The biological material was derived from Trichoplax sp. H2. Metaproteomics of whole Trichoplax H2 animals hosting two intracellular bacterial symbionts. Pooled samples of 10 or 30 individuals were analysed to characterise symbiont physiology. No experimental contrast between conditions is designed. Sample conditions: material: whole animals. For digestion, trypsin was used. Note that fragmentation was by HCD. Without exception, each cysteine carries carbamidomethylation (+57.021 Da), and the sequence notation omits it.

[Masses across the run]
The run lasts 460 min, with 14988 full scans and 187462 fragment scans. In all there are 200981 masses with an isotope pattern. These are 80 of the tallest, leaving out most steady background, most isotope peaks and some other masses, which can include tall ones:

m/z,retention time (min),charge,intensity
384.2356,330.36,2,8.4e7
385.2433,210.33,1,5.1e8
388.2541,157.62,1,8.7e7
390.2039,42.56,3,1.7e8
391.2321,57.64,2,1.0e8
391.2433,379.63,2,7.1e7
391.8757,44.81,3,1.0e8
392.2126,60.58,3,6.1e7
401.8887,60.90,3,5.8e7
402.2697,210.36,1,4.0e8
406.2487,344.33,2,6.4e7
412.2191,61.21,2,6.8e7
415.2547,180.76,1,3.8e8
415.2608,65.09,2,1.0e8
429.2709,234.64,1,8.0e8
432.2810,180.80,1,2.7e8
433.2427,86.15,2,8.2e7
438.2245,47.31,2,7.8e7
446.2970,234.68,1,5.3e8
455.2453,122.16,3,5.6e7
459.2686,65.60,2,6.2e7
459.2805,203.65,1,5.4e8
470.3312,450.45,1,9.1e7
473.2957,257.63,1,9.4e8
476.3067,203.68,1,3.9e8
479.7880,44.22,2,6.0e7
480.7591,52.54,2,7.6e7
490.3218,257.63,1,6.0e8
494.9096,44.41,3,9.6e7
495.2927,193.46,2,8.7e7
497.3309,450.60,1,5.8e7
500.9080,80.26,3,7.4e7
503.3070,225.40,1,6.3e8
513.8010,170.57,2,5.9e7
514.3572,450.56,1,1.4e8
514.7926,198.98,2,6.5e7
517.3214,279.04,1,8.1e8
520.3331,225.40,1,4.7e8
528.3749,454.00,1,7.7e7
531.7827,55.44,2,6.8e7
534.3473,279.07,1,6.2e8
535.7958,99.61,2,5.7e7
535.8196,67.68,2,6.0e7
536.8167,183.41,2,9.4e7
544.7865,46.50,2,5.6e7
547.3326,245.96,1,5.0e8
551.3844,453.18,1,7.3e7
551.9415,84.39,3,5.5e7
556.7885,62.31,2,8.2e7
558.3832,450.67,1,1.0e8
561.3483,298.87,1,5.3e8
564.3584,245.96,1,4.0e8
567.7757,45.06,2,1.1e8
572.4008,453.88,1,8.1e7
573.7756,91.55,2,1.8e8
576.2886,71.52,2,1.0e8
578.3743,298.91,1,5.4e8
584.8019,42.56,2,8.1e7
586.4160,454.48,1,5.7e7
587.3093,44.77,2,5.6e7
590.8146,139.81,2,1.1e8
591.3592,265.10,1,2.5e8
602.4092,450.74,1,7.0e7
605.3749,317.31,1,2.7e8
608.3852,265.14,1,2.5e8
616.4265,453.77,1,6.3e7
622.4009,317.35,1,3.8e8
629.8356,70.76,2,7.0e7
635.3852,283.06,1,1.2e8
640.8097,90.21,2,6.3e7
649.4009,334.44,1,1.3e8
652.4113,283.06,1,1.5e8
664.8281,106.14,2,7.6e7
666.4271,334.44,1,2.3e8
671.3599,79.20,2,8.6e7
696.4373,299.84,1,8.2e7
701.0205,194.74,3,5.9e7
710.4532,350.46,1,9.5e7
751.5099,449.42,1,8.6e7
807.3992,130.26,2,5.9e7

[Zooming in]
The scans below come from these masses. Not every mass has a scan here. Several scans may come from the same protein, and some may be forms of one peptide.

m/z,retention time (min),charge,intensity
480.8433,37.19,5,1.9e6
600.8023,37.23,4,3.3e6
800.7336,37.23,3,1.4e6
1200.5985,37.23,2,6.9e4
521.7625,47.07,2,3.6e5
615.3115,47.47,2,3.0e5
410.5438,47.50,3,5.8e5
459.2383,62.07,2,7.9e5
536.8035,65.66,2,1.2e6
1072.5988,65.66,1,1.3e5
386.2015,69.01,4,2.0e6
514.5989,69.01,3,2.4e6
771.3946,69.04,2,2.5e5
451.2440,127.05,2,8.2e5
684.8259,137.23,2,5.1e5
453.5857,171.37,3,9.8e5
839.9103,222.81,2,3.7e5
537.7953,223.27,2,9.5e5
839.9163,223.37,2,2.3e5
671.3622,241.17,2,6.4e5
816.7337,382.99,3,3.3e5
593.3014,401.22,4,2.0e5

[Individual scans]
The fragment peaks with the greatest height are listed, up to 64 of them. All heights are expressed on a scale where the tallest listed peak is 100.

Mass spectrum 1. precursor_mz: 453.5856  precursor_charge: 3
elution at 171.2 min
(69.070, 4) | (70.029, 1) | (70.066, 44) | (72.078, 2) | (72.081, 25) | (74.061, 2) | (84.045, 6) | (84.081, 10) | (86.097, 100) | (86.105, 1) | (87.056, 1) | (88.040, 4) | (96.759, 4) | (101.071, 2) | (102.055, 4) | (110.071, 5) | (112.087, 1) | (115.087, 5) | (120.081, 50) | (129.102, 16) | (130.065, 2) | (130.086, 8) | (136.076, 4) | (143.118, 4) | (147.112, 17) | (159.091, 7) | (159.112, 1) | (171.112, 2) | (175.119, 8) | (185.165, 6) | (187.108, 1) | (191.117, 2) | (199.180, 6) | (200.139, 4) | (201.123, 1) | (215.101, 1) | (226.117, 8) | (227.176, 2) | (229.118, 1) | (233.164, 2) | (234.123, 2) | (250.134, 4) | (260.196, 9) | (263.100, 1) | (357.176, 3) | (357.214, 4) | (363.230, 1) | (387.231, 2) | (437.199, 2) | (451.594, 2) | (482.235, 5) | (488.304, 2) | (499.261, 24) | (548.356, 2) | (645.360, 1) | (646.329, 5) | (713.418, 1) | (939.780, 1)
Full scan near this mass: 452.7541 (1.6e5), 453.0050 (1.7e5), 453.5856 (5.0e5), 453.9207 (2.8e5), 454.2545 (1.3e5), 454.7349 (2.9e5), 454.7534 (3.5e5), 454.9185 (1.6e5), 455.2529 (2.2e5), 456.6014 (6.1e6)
What each peak is:
70.066,imm. P
72.081,imm. V
74.061,y1++
84.045,imm. Q-NH3
84.081,imm. K-NH3
86.097,imm. L/I
88.040,imm. D
101.071,a1
112.087,imm. R-NH3
120.081,imm. F
129.102,y1-H2O
130.086,y1-NH3
147.112,y1
187.108,internal-VD-CO
201.123,internal-LD-CO
215.101,internal-VD
226.117,internal-PQ
229.118,internal-LD
250.134,b4++
260.196,y2
263.100,internal-DF
357.176,internal-QLD
357.214,y6++
482.235,b4-NH3
488.304,y4
499.261,b4
646.329,b5
713.418,y6
Best match: QRVDFPQLDIK, confident, 99%

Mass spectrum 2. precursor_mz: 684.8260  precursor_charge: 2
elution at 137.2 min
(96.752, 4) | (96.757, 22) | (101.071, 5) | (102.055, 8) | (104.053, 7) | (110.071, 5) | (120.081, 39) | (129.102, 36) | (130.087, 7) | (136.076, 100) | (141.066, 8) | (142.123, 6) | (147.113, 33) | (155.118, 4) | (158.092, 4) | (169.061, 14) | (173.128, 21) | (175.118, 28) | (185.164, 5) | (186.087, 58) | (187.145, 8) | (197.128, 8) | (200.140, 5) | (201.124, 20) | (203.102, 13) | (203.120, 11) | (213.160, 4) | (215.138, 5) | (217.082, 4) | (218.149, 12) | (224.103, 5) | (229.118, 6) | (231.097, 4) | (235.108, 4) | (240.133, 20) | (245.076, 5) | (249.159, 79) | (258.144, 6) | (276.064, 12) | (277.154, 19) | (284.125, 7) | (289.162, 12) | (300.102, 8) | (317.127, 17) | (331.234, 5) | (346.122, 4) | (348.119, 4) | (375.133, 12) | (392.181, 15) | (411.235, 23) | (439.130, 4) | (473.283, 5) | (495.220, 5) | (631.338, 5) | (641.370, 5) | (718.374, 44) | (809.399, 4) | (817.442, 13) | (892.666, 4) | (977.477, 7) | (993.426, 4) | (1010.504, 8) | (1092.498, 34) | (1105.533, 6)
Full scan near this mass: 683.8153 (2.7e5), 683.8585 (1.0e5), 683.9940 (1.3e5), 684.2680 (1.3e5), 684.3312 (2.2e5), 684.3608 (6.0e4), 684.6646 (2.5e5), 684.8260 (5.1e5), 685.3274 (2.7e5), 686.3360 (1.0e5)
What each peak is:
129.102,y1-H2O
130.087,y1-NH3
136.076,imm. Y
147.113,y1
158.092,internal-AN-CO
186.087,internal-AN
200.140,y2-H2O
201.124,y2-NH3
218.149,y2
229.118,internal-DL
240.133,internal-VSA-H2O
249.159,a2
258.144,internal-VSA
276.064,internal-DC
277.154,b2
331.234,y3
375.133,internal-DCV
392.181,b3
439.130,internal-YDC
631.338,y6
718.374,y7
817.442,y8
977.477,y9
1092.498,y10
Best match: LYDCVSANDLAK, confident, 99%

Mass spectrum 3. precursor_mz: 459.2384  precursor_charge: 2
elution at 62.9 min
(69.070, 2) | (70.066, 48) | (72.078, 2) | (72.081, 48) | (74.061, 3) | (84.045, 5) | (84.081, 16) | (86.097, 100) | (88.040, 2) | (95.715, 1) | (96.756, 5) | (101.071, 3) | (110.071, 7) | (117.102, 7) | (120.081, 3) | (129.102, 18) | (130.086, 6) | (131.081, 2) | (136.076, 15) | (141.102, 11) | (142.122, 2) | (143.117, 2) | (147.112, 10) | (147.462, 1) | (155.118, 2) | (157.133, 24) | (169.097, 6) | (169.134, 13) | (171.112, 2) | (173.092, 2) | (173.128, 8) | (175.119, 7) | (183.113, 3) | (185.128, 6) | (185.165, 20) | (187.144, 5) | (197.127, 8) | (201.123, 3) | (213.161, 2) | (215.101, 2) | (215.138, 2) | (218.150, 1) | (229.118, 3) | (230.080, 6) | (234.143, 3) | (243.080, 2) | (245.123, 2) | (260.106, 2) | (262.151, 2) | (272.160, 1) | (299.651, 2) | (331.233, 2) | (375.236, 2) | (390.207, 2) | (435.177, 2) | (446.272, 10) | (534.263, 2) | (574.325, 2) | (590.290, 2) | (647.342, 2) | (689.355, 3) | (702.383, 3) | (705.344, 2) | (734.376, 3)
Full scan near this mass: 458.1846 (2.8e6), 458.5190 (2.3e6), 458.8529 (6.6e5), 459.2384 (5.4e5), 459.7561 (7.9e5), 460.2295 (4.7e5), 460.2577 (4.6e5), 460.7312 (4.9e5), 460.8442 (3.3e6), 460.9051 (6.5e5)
What each peak is:
84.045,imm. Q-NH3
86.097,imm. L/I
88.040,imm. D
101.071,imm. Q
175.119,y1
201.123,a2
229.118,b2
245.123,y2-NH3
262.151,y2
272.160,internal-ALS
375.236,y3
446.272,y4
689.355,y6
Best match: LDDQALSR, confident, 99%

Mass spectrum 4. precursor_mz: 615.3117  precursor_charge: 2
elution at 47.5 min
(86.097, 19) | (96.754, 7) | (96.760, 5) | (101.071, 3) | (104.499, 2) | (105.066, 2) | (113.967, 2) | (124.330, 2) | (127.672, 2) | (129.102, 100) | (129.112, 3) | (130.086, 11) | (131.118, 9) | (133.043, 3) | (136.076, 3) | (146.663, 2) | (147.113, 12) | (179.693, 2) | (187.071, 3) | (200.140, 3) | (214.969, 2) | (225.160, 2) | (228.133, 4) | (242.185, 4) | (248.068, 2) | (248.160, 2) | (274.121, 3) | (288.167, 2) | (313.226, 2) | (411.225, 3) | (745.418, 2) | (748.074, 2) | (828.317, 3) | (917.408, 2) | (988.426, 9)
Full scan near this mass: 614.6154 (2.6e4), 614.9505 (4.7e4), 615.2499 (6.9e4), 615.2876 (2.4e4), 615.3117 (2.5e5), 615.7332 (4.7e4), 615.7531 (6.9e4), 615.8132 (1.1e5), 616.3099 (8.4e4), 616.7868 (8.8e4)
What each peak is:
86.097,imm. L/I
129.102,y1-H2O
130.086,y1-NH3
136.076,imm. Y
147.113,y1
225.160,b2-NH3
242.185,b2
248.160,y2
313.226,b3
411.225,y3
917.408,y7
988.426,y8
Best match: LKANNYDYTK, confident, 99%

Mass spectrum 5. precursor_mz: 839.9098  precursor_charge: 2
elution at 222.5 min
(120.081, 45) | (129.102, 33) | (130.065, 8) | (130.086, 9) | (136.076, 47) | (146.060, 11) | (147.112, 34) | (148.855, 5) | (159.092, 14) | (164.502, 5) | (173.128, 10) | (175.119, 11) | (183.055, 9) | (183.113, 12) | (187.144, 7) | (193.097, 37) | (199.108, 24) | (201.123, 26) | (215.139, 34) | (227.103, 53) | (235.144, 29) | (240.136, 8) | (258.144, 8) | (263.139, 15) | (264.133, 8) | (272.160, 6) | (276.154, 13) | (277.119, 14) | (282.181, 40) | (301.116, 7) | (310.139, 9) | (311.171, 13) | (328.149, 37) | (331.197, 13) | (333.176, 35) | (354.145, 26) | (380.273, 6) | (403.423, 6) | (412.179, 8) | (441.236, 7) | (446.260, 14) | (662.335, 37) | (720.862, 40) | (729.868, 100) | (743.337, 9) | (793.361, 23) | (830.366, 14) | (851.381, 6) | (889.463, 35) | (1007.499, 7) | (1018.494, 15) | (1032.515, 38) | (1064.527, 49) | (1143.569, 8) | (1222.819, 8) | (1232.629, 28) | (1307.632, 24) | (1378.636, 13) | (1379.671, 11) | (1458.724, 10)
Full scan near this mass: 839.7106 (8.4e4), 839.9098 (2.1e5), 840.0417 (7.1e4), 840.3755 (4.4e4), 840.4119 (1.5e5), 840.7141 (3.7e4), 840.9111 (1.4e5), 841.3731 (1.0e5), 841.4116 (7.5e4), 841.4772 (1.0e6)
What each peak is:
129.102,y1-H2O
130.086,y1-NH3
136.076,imm. Y
147.112,y1
193.097,a2
258.144,y2-H2O
276.154,y2
310.139,internal-PET-H2O
328.149,internal-PET
333.176,y3
441.236,internal-PETL
446.260,y4
662.335,y6
720.862,y13-H2O++
729.868,y13++
889.463,y8
1018.494,y9
1232.629,y11
1458.724,y13
Best match: GYPETLENLSEIGEK, confident, 99%

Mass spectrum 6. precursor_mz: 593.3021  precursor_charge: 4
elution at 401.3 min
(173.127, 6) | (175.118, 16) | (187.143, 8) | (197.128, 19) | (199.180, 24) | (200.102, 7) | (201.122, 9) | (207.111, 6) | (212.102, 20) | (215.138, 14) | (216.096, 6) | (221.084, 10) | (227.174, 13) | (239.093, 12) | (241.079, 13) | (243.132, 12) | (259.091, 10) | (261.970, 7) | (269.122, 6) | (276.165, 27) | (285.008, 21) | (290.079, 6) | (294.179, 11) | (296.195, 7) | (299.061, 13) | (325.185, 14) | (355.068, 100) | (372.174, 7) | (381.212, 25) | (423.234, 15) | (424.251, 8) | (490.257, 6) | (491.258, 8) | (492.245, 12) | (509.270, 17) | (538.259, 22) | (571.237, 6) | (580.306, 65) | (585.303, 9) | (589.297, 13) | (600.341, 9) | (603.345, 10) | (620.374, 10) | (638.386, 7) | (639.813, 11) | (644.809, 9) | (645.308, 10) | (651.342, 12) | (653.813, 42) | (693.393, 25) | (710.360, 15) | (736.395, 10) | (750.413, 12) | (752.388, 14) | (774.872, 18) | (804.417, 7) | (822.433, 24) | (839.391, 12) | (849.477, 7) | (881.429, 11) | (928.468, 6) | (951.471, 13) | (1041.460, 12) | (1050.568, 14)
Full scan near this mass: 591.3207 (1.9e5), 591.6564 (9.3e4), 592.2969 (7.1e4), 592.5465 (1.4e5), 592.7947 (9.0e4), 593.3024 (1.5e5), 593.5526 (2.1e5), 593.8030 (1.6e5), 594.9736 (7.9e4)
What each peak is:
199.180,a2
227.174,b2
294.179,y2
372.174,internal-EEI
381.212,y3
491.258,y4-H2O
492.245,y4-NH3
509.270,y4
571.237,internal-PTNEE
580.306,y5
589.297,b10++
644.809,b11-H2O++
645.308,b11-NH3++
653.813,b11++
693.393,y6
710.360,b12++
736.395,b6
774.872,b13++
804.417,y7-H2O
822.433,y7
839.391,b14++
951.471,y8
Best match: ILEKHDPTNEEIEEIAQSFK, confident, 99%

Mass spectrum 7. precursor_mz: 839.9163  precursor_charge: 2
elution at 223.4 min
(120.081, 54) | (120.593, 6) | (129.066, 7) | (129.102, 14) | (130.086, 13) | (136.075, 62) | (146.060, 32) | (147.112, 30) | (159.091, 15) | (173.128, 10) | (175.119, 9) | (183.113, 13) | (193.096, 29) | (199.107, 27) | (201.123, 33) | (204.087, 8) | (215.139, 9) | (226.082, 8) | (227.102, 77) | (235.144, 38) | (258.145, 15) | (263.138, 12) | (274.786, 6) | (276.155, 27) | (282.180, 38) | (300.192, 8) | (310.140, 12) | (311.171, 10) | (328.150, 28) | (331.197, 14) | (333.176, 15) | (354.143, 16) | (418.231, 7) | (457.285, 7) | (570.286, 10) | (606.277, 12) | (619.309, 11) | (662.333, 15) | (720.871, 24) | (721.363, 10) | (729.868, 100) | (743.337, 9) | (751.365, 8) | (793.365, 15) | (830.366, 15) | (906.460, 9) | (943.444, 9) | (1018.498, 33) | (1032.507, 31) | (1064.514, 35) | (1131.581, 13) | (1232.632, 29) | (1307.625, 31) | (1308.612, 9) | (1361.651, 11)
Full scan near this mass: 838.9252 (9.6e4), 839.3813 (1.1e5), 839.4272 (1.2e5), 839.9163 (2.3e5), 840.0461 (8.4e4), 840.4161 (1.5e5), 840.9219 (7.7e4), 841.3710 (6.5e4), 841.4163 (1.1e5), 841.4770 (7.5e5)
The same precursor as scan 5. Shared peaks include scan 5's y1, y2, y3, y6, y9, y11 and y13++.
What each peak is:
129.102,y1-H2O
130.086,y1-NH3
136.075,imm. Y
147.112,y1
193.096,a2
258.145,y2-H2O
276.155,y2
310.140,internal-PET-H2O
328.150,internal-PET
333.176,y3
662.333,y6
720.871,y13-H2O++
721.363,y13-NH3++
729.868,y13++
1018.498,y9
1131.581,y10
1232.632,y11
Best match: GYPETLENLSEIGEK, confident, 99%

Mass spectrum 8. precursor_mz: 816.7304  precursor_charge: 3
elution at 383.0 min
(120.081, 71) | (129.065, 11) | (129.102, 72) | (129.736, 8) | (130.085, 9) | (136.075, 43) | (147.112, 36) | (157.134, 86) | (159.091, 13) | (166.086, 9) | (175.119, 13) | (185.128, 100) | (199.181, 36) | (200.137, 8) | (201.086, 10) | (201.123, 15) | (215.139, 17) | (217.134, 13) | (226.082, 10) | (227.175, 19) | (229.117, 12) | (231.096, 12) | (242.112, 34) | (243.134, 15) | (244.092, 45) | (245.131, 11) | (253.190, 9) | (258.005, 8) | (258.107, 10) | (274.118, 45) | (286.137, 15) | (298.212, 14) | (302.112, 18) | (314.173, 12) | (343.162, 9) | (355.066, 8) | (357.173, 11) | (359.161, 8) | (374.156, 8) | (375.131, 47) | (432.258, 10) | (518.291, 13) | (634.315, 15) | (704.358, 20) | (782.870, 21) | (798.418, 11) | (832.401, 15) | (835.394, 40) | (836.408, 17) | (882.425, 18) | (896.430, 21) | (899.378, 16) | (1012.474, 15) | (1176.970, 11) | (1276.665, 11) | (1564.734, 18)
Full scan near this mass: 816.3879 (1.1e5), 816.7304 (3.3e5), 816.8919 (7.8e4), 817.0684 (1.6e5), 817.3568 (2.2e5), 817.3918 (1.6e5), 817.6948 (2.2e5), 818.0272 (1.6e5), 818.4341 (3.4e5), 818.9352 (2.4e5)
What each peak is:
129.102,y1-H2O
130.085,y1-NH3
147.112,y1
157.134,a2
185.128,b2
244.092,internal-GAD
298.212,b3
314.173,internal-ALE
343.162,internal-NLD
357.173,internal-EQV
432.258,y3
634.315,y5
782.870,y14++
832.401,y15++
896.430,y16++
1564.734,y14
Best match: IALETEQVGADIMTNLDSDREK, fairly confident, 90%

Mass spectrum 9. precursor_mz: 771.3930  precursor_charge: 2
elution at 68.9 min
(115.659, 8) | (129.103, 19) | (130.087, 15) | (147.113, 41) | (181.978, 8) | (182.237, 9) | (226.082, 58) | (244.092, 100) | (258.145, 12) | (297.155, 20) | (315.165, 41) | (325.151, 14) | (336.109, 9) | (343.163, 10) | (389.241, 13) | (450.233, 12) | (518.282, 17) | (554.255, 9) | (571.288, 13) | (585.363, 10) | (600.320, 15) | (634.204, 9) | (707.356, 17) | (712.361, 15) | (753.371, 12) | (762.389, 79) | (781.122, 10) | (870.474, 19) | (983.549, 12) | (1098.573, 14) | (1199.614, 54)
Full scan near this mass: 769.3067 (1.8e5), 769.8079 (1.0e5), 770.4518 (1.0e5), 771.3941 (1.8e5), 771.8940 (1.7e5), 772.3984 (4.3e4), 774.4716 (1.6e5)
What each peak is:
129.103,y1-H2O
130.087,y1-NH3
147.113,y1
226.082,b2-H2O
244.092,b2
258.145,y2-H2O
315.165,a3
325.151,b3-H2O
343.163,b3
389.241,y3
518.282,y4
600.320,y10++
762.389,prec-H2O++
870.474,y7
983.549,y8
1098.573,y9
1199.614,y10
Best match: ENVTDLSHKELEK, confident, 99%

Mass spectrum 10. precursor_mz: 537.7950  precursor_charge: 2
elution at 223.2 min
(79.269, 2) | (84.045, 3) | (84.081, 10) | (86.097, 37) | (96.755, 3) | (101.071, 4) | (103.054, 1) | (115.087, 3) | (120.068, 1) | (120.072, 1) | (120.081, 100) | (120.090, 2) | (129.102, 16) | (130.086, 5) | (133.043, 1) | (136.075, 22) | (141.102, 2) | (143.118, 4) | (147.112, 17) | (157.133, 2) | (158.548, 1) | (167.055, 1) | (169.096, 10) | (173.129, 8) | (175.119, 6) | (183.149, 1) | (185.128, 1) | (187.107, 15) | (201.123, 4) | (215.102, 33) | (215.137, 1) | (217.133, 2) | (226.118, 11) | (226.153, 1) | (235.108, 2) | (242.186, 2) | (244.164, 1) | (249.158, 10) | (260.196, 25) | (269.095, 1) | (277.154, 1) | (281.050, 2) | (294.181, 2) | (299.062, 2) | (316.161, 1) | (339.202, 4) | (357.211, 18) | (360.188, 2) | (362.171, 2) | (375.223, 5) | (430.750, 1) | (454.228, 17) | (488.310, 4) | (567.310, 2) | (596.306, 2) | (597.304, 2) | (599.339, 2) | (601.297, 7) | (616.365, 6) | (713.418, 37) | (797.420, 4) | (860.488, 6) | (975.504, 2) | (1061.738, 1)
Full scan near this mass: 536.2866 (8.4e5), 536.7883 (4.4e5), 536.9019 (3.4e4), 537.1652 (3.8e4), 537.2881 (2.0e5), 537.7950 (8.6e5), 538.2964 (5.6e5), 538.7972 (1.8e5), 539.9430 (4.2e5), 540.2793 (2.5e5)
Compared with scan 1, the neutral mass is about 284.16 Da lighter. The peaks in common include that scan's y1, y2, y4, y6 and y6++. Moved by the same mass: scan 1's b4 to 215.102 (b2 here), b5 to 362.171 (b3 here).
What each peak is:
84.045,imm. Q-NH3
84.081,imm. K-NH3
86.097,imm. L/I
101.071,imm. Q
120.081,imm. F
129.102,y1-H2O
130.086,y1-NH3
147.112,y1
187.107,a2
215.102,b2
226.118,internal-PQ
242.186,y2-H2O
260.196,y2
339.202,internal-PQL
357.211,y6++
362.171,b3
375.223,y3
430.750,y7++
454.228,internal-PQLD
488.310,y4
567.310,internal-PQLDI
599.339,y5-NH3
616.365,y5
713.418,y6
860.488,y7
975.504,y8
Best match: VDFPQLDIK, confident, 99%

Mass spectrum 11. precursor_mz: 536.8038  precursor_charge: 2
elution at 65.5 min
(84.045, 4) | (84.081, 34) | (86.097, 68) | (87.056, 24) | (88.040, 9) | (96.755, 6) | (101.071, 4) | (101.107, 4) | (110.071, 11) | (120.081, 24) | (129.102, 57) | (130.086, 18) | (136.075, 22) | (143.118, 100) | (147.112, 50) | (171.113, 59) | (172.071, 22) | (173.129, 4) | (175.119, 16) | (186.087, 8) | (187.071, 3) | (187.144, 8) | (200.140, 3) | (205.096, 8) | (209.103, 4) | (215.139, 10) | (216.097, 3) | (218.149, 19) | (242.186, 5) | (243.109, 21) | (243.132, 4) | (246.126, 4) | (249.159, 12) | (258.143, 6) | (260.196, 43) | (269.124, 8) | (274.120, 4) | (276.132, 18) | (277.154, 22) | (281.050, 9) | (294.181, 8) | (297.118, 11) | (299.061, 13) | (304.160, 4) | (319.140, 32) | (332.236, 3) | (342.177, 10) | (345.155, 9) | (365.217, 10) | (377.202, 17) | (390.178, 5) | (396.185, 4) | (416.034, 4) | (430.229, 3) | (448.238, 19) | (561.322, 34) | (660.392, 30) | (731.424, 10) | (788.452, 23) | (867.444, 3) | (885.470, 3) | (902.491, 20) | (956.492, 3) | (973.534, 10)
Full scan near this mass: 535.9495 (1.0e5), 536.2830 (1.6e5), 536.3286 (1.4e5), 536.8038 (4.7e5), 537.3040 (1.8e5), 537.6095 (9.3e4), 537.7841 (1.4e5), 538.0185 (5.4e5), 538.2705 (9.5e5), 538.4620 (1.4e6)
What each peak is:
84.045,imm. E-H2O
84.081,imm. K-NH3
86.097,imm. L/I
87.056,imm. N
101.107,imm. K
129.102,y1-H2O
130.086,y1-NH3
143.118,a2
147.112,y1
171.113,b2
172.071,internal-NG
186.087,internal-AN
243.109,internal-ANG
258.143,y2-H2O
342.177,b4
377.202,y3
396.185,b5-NH3
430.229,y4-H2O
448.238,y4
561.322,y5
660.392,y6
731.424,y7
788.452,y8
885.470,y9-NH3
902.491,y9
973.534,y10
Best match: VANGAVLATEK, confident, 99%

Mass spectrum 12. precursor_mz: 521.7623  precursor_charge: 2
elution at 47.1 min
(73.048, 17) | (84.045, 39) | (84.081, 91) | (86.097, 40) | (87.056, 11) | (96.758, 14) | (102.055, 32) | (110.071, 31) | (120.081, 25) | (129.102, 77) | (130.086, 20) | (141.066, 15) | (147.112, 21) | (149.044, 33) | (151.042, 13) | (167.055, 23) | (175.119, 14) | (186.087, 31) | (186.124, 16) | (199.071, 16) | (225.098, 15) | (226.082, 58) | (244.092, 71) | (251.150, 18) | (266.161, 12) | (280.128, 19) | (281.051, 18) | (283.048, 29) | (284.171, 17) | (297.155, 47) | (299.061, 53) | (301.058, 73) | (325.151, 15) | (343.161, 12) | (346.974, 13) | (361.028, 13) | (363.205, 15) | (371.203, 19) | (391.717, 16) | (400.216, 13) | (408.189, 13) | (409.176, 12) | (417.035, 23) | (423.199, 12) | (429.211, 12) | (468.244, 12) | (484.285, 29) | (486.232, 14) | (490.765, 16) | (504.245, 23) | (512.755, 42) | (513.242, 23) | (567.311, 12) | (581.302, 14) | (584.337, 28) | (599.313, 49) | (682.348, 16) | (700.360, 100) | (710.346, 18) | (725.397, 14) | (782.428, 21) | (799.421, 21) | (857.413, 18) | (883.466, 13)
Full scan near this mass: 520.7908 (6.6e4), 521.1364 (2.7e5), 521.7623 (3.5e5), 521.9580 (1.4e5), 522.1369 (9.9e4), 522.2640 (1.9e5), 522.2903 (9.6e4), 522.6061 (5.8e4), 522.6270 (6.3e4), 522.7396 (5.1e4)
Relative to scan 9, the neutral mass is about 499.26 Da lighter. Shared peaks include that scan's b2, b3 and y1. Shifted by that mass: that scan's y7 to 371.203 (y3 here), y8 to 484.285 (y4 here), y9 to 599.313 (y5 here), y10 to 700.360 (y6 here).
What each peak is:
84.045,imm. E-H2O
84.081,imm. K-NH3
86.097,imm. L/I
87.056,imm. N
102.055,a1
110.071,imm. H
129.102,y1-H2O
130.086,y1-NH3
147.112,y1
226.082,b2-H2O
244.092,b2
266.161,y2-H2O
284.171,y2
325.151,b3-H2O
343.161,b3
371.203,y3
400.216,y7++
484.285,y4
512.755,prec-H2O++
513.242,prec-NH3++
581.302,y5-H2O
599.313,y5
682.348,y6-H2O
700.360,y6
799.421,y7
Best match: ENVTDLSHK, confident, 99%

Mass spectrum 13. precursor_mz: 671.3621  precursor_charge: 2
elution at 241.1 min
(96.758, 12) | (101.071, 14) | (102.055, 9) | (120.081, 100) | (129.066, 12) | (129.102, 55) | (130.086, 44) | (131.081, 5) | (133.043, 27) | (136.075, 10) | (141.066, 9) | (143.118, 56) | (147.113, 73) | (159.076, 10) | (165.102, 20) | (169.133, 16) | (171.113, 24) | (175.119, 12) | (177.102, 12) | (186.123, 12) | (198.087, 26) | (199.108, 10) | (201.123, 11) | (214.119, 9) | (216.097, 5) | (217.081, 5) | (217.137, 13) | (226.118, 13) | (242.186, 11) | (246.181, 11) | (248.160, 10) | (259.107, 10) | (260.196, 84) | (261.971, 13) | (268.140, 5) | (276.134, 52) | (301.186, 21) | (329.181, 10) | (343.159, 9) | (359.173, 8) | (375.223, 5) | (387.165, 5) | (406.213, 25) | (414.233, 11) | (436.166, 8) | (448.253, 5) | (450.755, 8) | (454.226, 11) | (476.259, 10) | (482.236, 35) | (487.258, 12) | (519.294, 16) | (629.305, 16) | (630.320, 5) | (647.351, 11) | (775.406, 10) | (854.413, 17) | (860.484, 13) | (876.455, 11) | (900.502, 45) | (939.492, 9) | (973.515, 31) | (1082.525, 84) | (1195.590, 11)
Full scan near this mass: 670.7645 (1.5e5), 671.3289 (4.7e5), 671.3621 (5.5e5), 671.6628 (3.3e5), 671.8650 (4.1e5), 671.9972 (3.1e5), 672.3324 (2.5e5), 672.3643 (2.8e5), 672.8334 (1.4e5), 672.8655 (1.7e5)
Compared with scan 1, the neutral mass is about 17.03 Da lighter. Recurring here: scan 1's y1 and y2. Shifted by that mass: scan 1's b4 to 482.236, b5 to 629.305.
What each peak is:
101.071,imm. Q
120.081,imm. F
129.102,y1-H2O
130.086,y1-NH3
147.113,y1
242.186,y2-H2O
260.196,y2
268.140,b2
375.223,y3
454.226,internal-PQLD
482.236,b4
629.305,b5
854.413,b7
860.484,y7
1082.525,b9
Best match: (-17.03)-QRVDFPQLDIK, confident, 99%

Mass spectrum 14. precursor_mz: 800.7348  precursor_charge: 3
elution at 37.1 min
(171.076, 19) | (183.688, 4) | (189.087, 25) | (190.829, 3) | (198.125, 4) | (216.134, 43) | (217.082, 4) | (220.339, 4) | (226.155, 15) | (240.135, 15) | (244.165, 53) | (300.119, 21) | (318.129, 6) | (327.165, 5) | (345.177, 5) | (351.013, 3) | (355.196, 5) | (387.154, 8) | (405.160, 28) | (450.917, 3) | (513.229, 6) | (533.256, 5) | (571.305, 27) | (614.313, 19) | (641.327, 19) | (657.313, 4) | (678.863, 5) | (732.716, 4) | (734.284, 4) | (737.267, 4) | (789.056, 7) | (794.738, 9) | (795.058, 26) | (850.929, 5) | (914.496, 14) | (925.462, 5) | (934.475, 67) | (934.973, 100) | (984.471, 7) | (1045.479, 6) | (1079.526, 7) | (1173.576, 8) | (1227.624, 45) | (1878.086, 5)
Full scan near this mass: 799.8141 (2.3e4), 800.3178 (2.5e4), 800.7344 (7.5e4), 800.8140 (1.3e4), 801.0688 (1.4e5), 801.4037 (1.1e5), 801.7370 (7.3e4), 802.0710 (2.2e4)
What each peak is:
171.076,b2-H2O
189.087,b2
198.125,internal-SK-H2O
216.134,internal-SK
217.082,internal-ES
226.155,y2-H2O
244.165,y2
300.119,b3-H2O
318.129,b3
327.165,internal-ESK-H2O
345.177,internal-ESK
355.196,y3-H2O
387.154,b4-H2O
405.160,b4
513.229,internal-PASQE
533.256,b5
571.305,y5
614.313,y11++
641.327,internal-PASQEK
794.738,prec-H2O+++
795.058,prec-NH3+++
914.496,y8
925.462,y17-H2O++
934.475,y17++
934.973,y17++ isotope
1045.479,b10
1173.576,b11
1227.624,y11
Best match: STESKPASQEKPTDTNKPTEPK, fairly confident, 90%

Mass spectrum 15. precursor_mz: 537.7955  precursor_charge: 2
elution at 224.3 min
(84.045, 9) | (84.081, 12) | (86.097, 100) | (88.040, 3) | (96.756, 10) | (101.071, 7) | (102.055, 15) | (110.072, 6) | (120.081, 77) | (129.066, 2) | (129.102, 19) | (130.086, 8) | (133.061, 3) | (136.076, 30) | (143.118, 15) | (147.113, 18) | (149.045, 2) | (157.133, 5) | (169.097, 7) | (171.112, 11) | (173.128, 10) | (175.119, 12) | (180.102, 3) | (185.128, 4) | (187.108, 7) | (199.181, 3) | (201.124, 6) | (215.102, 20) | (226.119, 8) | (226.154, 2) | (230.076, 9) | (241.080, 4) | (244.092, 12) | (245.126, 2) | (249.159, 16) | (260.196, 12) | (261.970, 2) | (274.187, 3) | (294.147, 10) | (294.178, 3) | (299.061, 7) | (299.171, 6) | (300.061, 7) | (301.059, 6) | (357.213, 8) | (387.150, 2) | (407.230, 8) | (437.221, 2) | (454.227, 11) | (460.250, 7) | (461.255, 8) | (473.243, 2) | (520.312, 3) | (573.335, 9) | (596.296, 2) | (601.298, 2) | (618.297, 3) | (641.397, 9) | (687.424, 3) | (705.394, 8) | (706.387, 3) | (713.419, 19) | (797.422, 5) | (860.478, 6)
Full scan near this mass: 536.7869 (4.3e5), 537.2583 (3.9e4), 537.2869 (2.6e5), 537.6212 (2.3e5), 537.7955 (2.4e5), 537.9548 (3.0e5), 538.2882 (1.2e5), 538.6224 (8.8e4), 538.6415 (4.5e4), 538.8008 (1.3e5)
Same precursor as scan 10. Shared peaks include that scan's b2, y1, y2, y6, y6++ and y7.
What each peak is:
84.045,imm. Q-NH3
84.081,imm. K-NH3
86.097,imm. L/I
88.040,imm. D
101.071,imm. Q
120.081,imm. F
129.102,y1-H2O
130.086,y1-NH3
147.113,y1
187.108,a2
215.102,b2
226.119,internal-PQ
245.126,internal-FP
260.196,y2
357.213,y6++
454.227,internal-PQLD
713.419,y6
860.478,y7
Best match: VDFPQLDIK, confident, 98%

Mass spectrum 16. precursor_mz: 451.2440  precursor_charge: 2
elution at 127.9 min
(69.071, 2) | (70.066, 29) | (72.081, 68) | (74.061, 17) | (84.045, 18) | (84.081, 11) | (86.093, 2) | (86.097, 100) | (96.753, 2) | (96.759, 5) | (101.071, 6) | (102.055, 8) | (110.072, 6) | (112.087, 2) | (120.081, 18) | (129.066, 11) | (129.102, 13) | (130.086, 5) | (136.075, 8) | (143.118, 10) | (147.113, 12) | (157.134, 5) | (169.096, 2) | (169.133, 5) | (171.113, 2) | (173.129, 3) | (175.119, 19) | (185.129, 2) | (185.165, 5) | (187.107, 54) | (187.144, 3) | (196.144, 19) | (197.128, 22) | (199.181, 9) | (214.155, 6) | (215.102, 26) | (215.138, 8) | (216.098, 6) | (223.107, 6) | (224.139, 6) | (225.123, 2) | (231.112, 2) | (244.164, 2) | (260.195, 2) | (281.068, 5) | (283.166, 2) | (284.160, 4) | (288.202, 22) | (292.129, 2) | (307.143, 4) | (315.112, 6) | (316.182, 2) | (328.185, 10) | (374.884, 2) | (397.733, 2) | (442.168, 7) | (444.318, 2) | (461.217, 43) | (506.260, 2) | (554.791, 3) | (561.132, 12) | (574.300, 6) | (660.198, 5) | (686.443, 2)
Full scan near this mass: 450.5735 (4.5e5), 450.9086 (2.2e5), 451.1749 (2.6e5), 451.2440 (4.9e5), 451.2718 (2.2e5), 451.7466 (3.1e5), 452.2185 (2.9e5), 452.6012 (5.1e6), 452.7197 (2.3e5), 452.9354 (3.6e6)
What each peak is:
70.066,imm. P
72.081,imm. V
84.081,imm. K-NH3
86.097,imm. L/I
129.102,y1-H2O
130.086,y1-NH3
147.113,y1
187.107,a2
215.102,b2
231.112,y4++
307.143,y2
315.112,internal-PGC
328.185,b3
461.217,y4
574.300,y5
Best match: DVLIPGCK, confident, 99%

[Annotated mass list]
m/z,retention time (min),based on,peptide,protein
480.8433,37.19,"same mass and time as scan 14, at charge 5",STESKPASQEKPTDTNKPTEPK,Letm1 RBD domain-containing protein (B3RS84)
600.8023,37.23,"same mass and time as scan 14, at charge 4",STESKPASQEKPTDTNKPTEPK,Letm1 RBD domain-containing protein (B3RS84)
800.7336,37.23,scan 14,STESKPASQEKPTDTNKPTEPK,Letm1 RBD domain-containing protein (B3RS84)
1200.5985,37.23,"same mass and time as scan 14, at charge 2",STESKPASQEKPTDTNKPTEPK,Letm1 RBD domain-containing protein (B3RS84)
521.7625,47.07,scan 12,ENVTDLSHK,Letm1 RBD domain-containing protein (B3RS84)
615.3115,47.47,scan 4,LKANNYDYTK,Letm1 RBD domain-containing protein (B3RS84)
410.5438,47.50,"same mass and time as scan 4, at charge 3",LKANNYDYTK,Letm1 RBD domain-containing protein (B3RS84)
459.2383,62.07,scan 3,LDDQALSR,Letm1 RBD domain-containing protein (B3RS84)
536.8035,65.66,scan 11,VANGAVLATEK,Proteasome subunit alpha type (B3S8J6)
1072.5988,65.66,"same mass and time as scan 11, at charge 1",VANGAVLATEK,Proteasome subunit alpha type (B3S8J6)
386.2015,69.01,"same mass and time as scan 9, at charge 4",ENVTDLSHKELEK,Letm1 RBD domain-containing protein (B3RS84)
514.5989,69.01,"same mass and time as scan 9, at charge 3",ENVTDLSHKELEK,Letm1 RBD domain-containing protein (B3RS84)
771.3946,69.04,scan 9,ENVTDLSHKELEK,Letm1 RBD domain-containing protein (B3RS84)
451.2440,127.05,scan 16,DVLIPGCK,Letm1 RBD domain-containing protein (B3RS84)
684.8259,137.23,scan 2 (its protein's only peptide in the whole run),LYDCVSANDLAK,Ribonuclease H2 subunit B (B3S7Q1) (rests on one peptide)
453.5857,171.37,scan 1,QRVDFPQLDIK,Letm1 RBD domain-containing protein (B3RS84)
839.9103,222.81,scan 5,GYPETLENLSEIGEK,Letm1 RBD domain-containing protein (B3RS84)
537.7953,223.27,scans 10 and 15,VDFPQLDIK,Letm1 RBD domain-containing protein (B3RS84)
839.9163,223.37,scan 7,GYPETLENLSEIGEK,Letm1 RBD domain-containing protein (B3RS84)
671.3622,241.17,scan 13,(-17.03)-QRVDFPQLDIK,Letm1 RBD domain-containing protein (B3RS84)
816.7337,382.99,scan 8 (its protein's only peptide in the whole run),IALETEQVGADIMTNLDSDREK,Vesicle transport v-SNARE N-terminal domain-containing protein (B3S7I7) (rests on one peptide)
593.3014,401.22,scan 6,ILEKHDPTNEEIEEIAQSFK,Letm1 RBD domain-containing protein (B3RS84)

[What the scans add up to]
- Scans 1, 3, 4, 5, 6, 7, 9, 10, 12, 13, 14, 15 and 16: 10 peptides of Letm1 RBD domain-containing protein (TRIADDRAFT_63756, B3RS84, Trichoplax adhaerens). These scans cover residues 78-99, 113-120, 136-145, 202-212, 217-231, 244-263 and 308-328 of its 382 residues.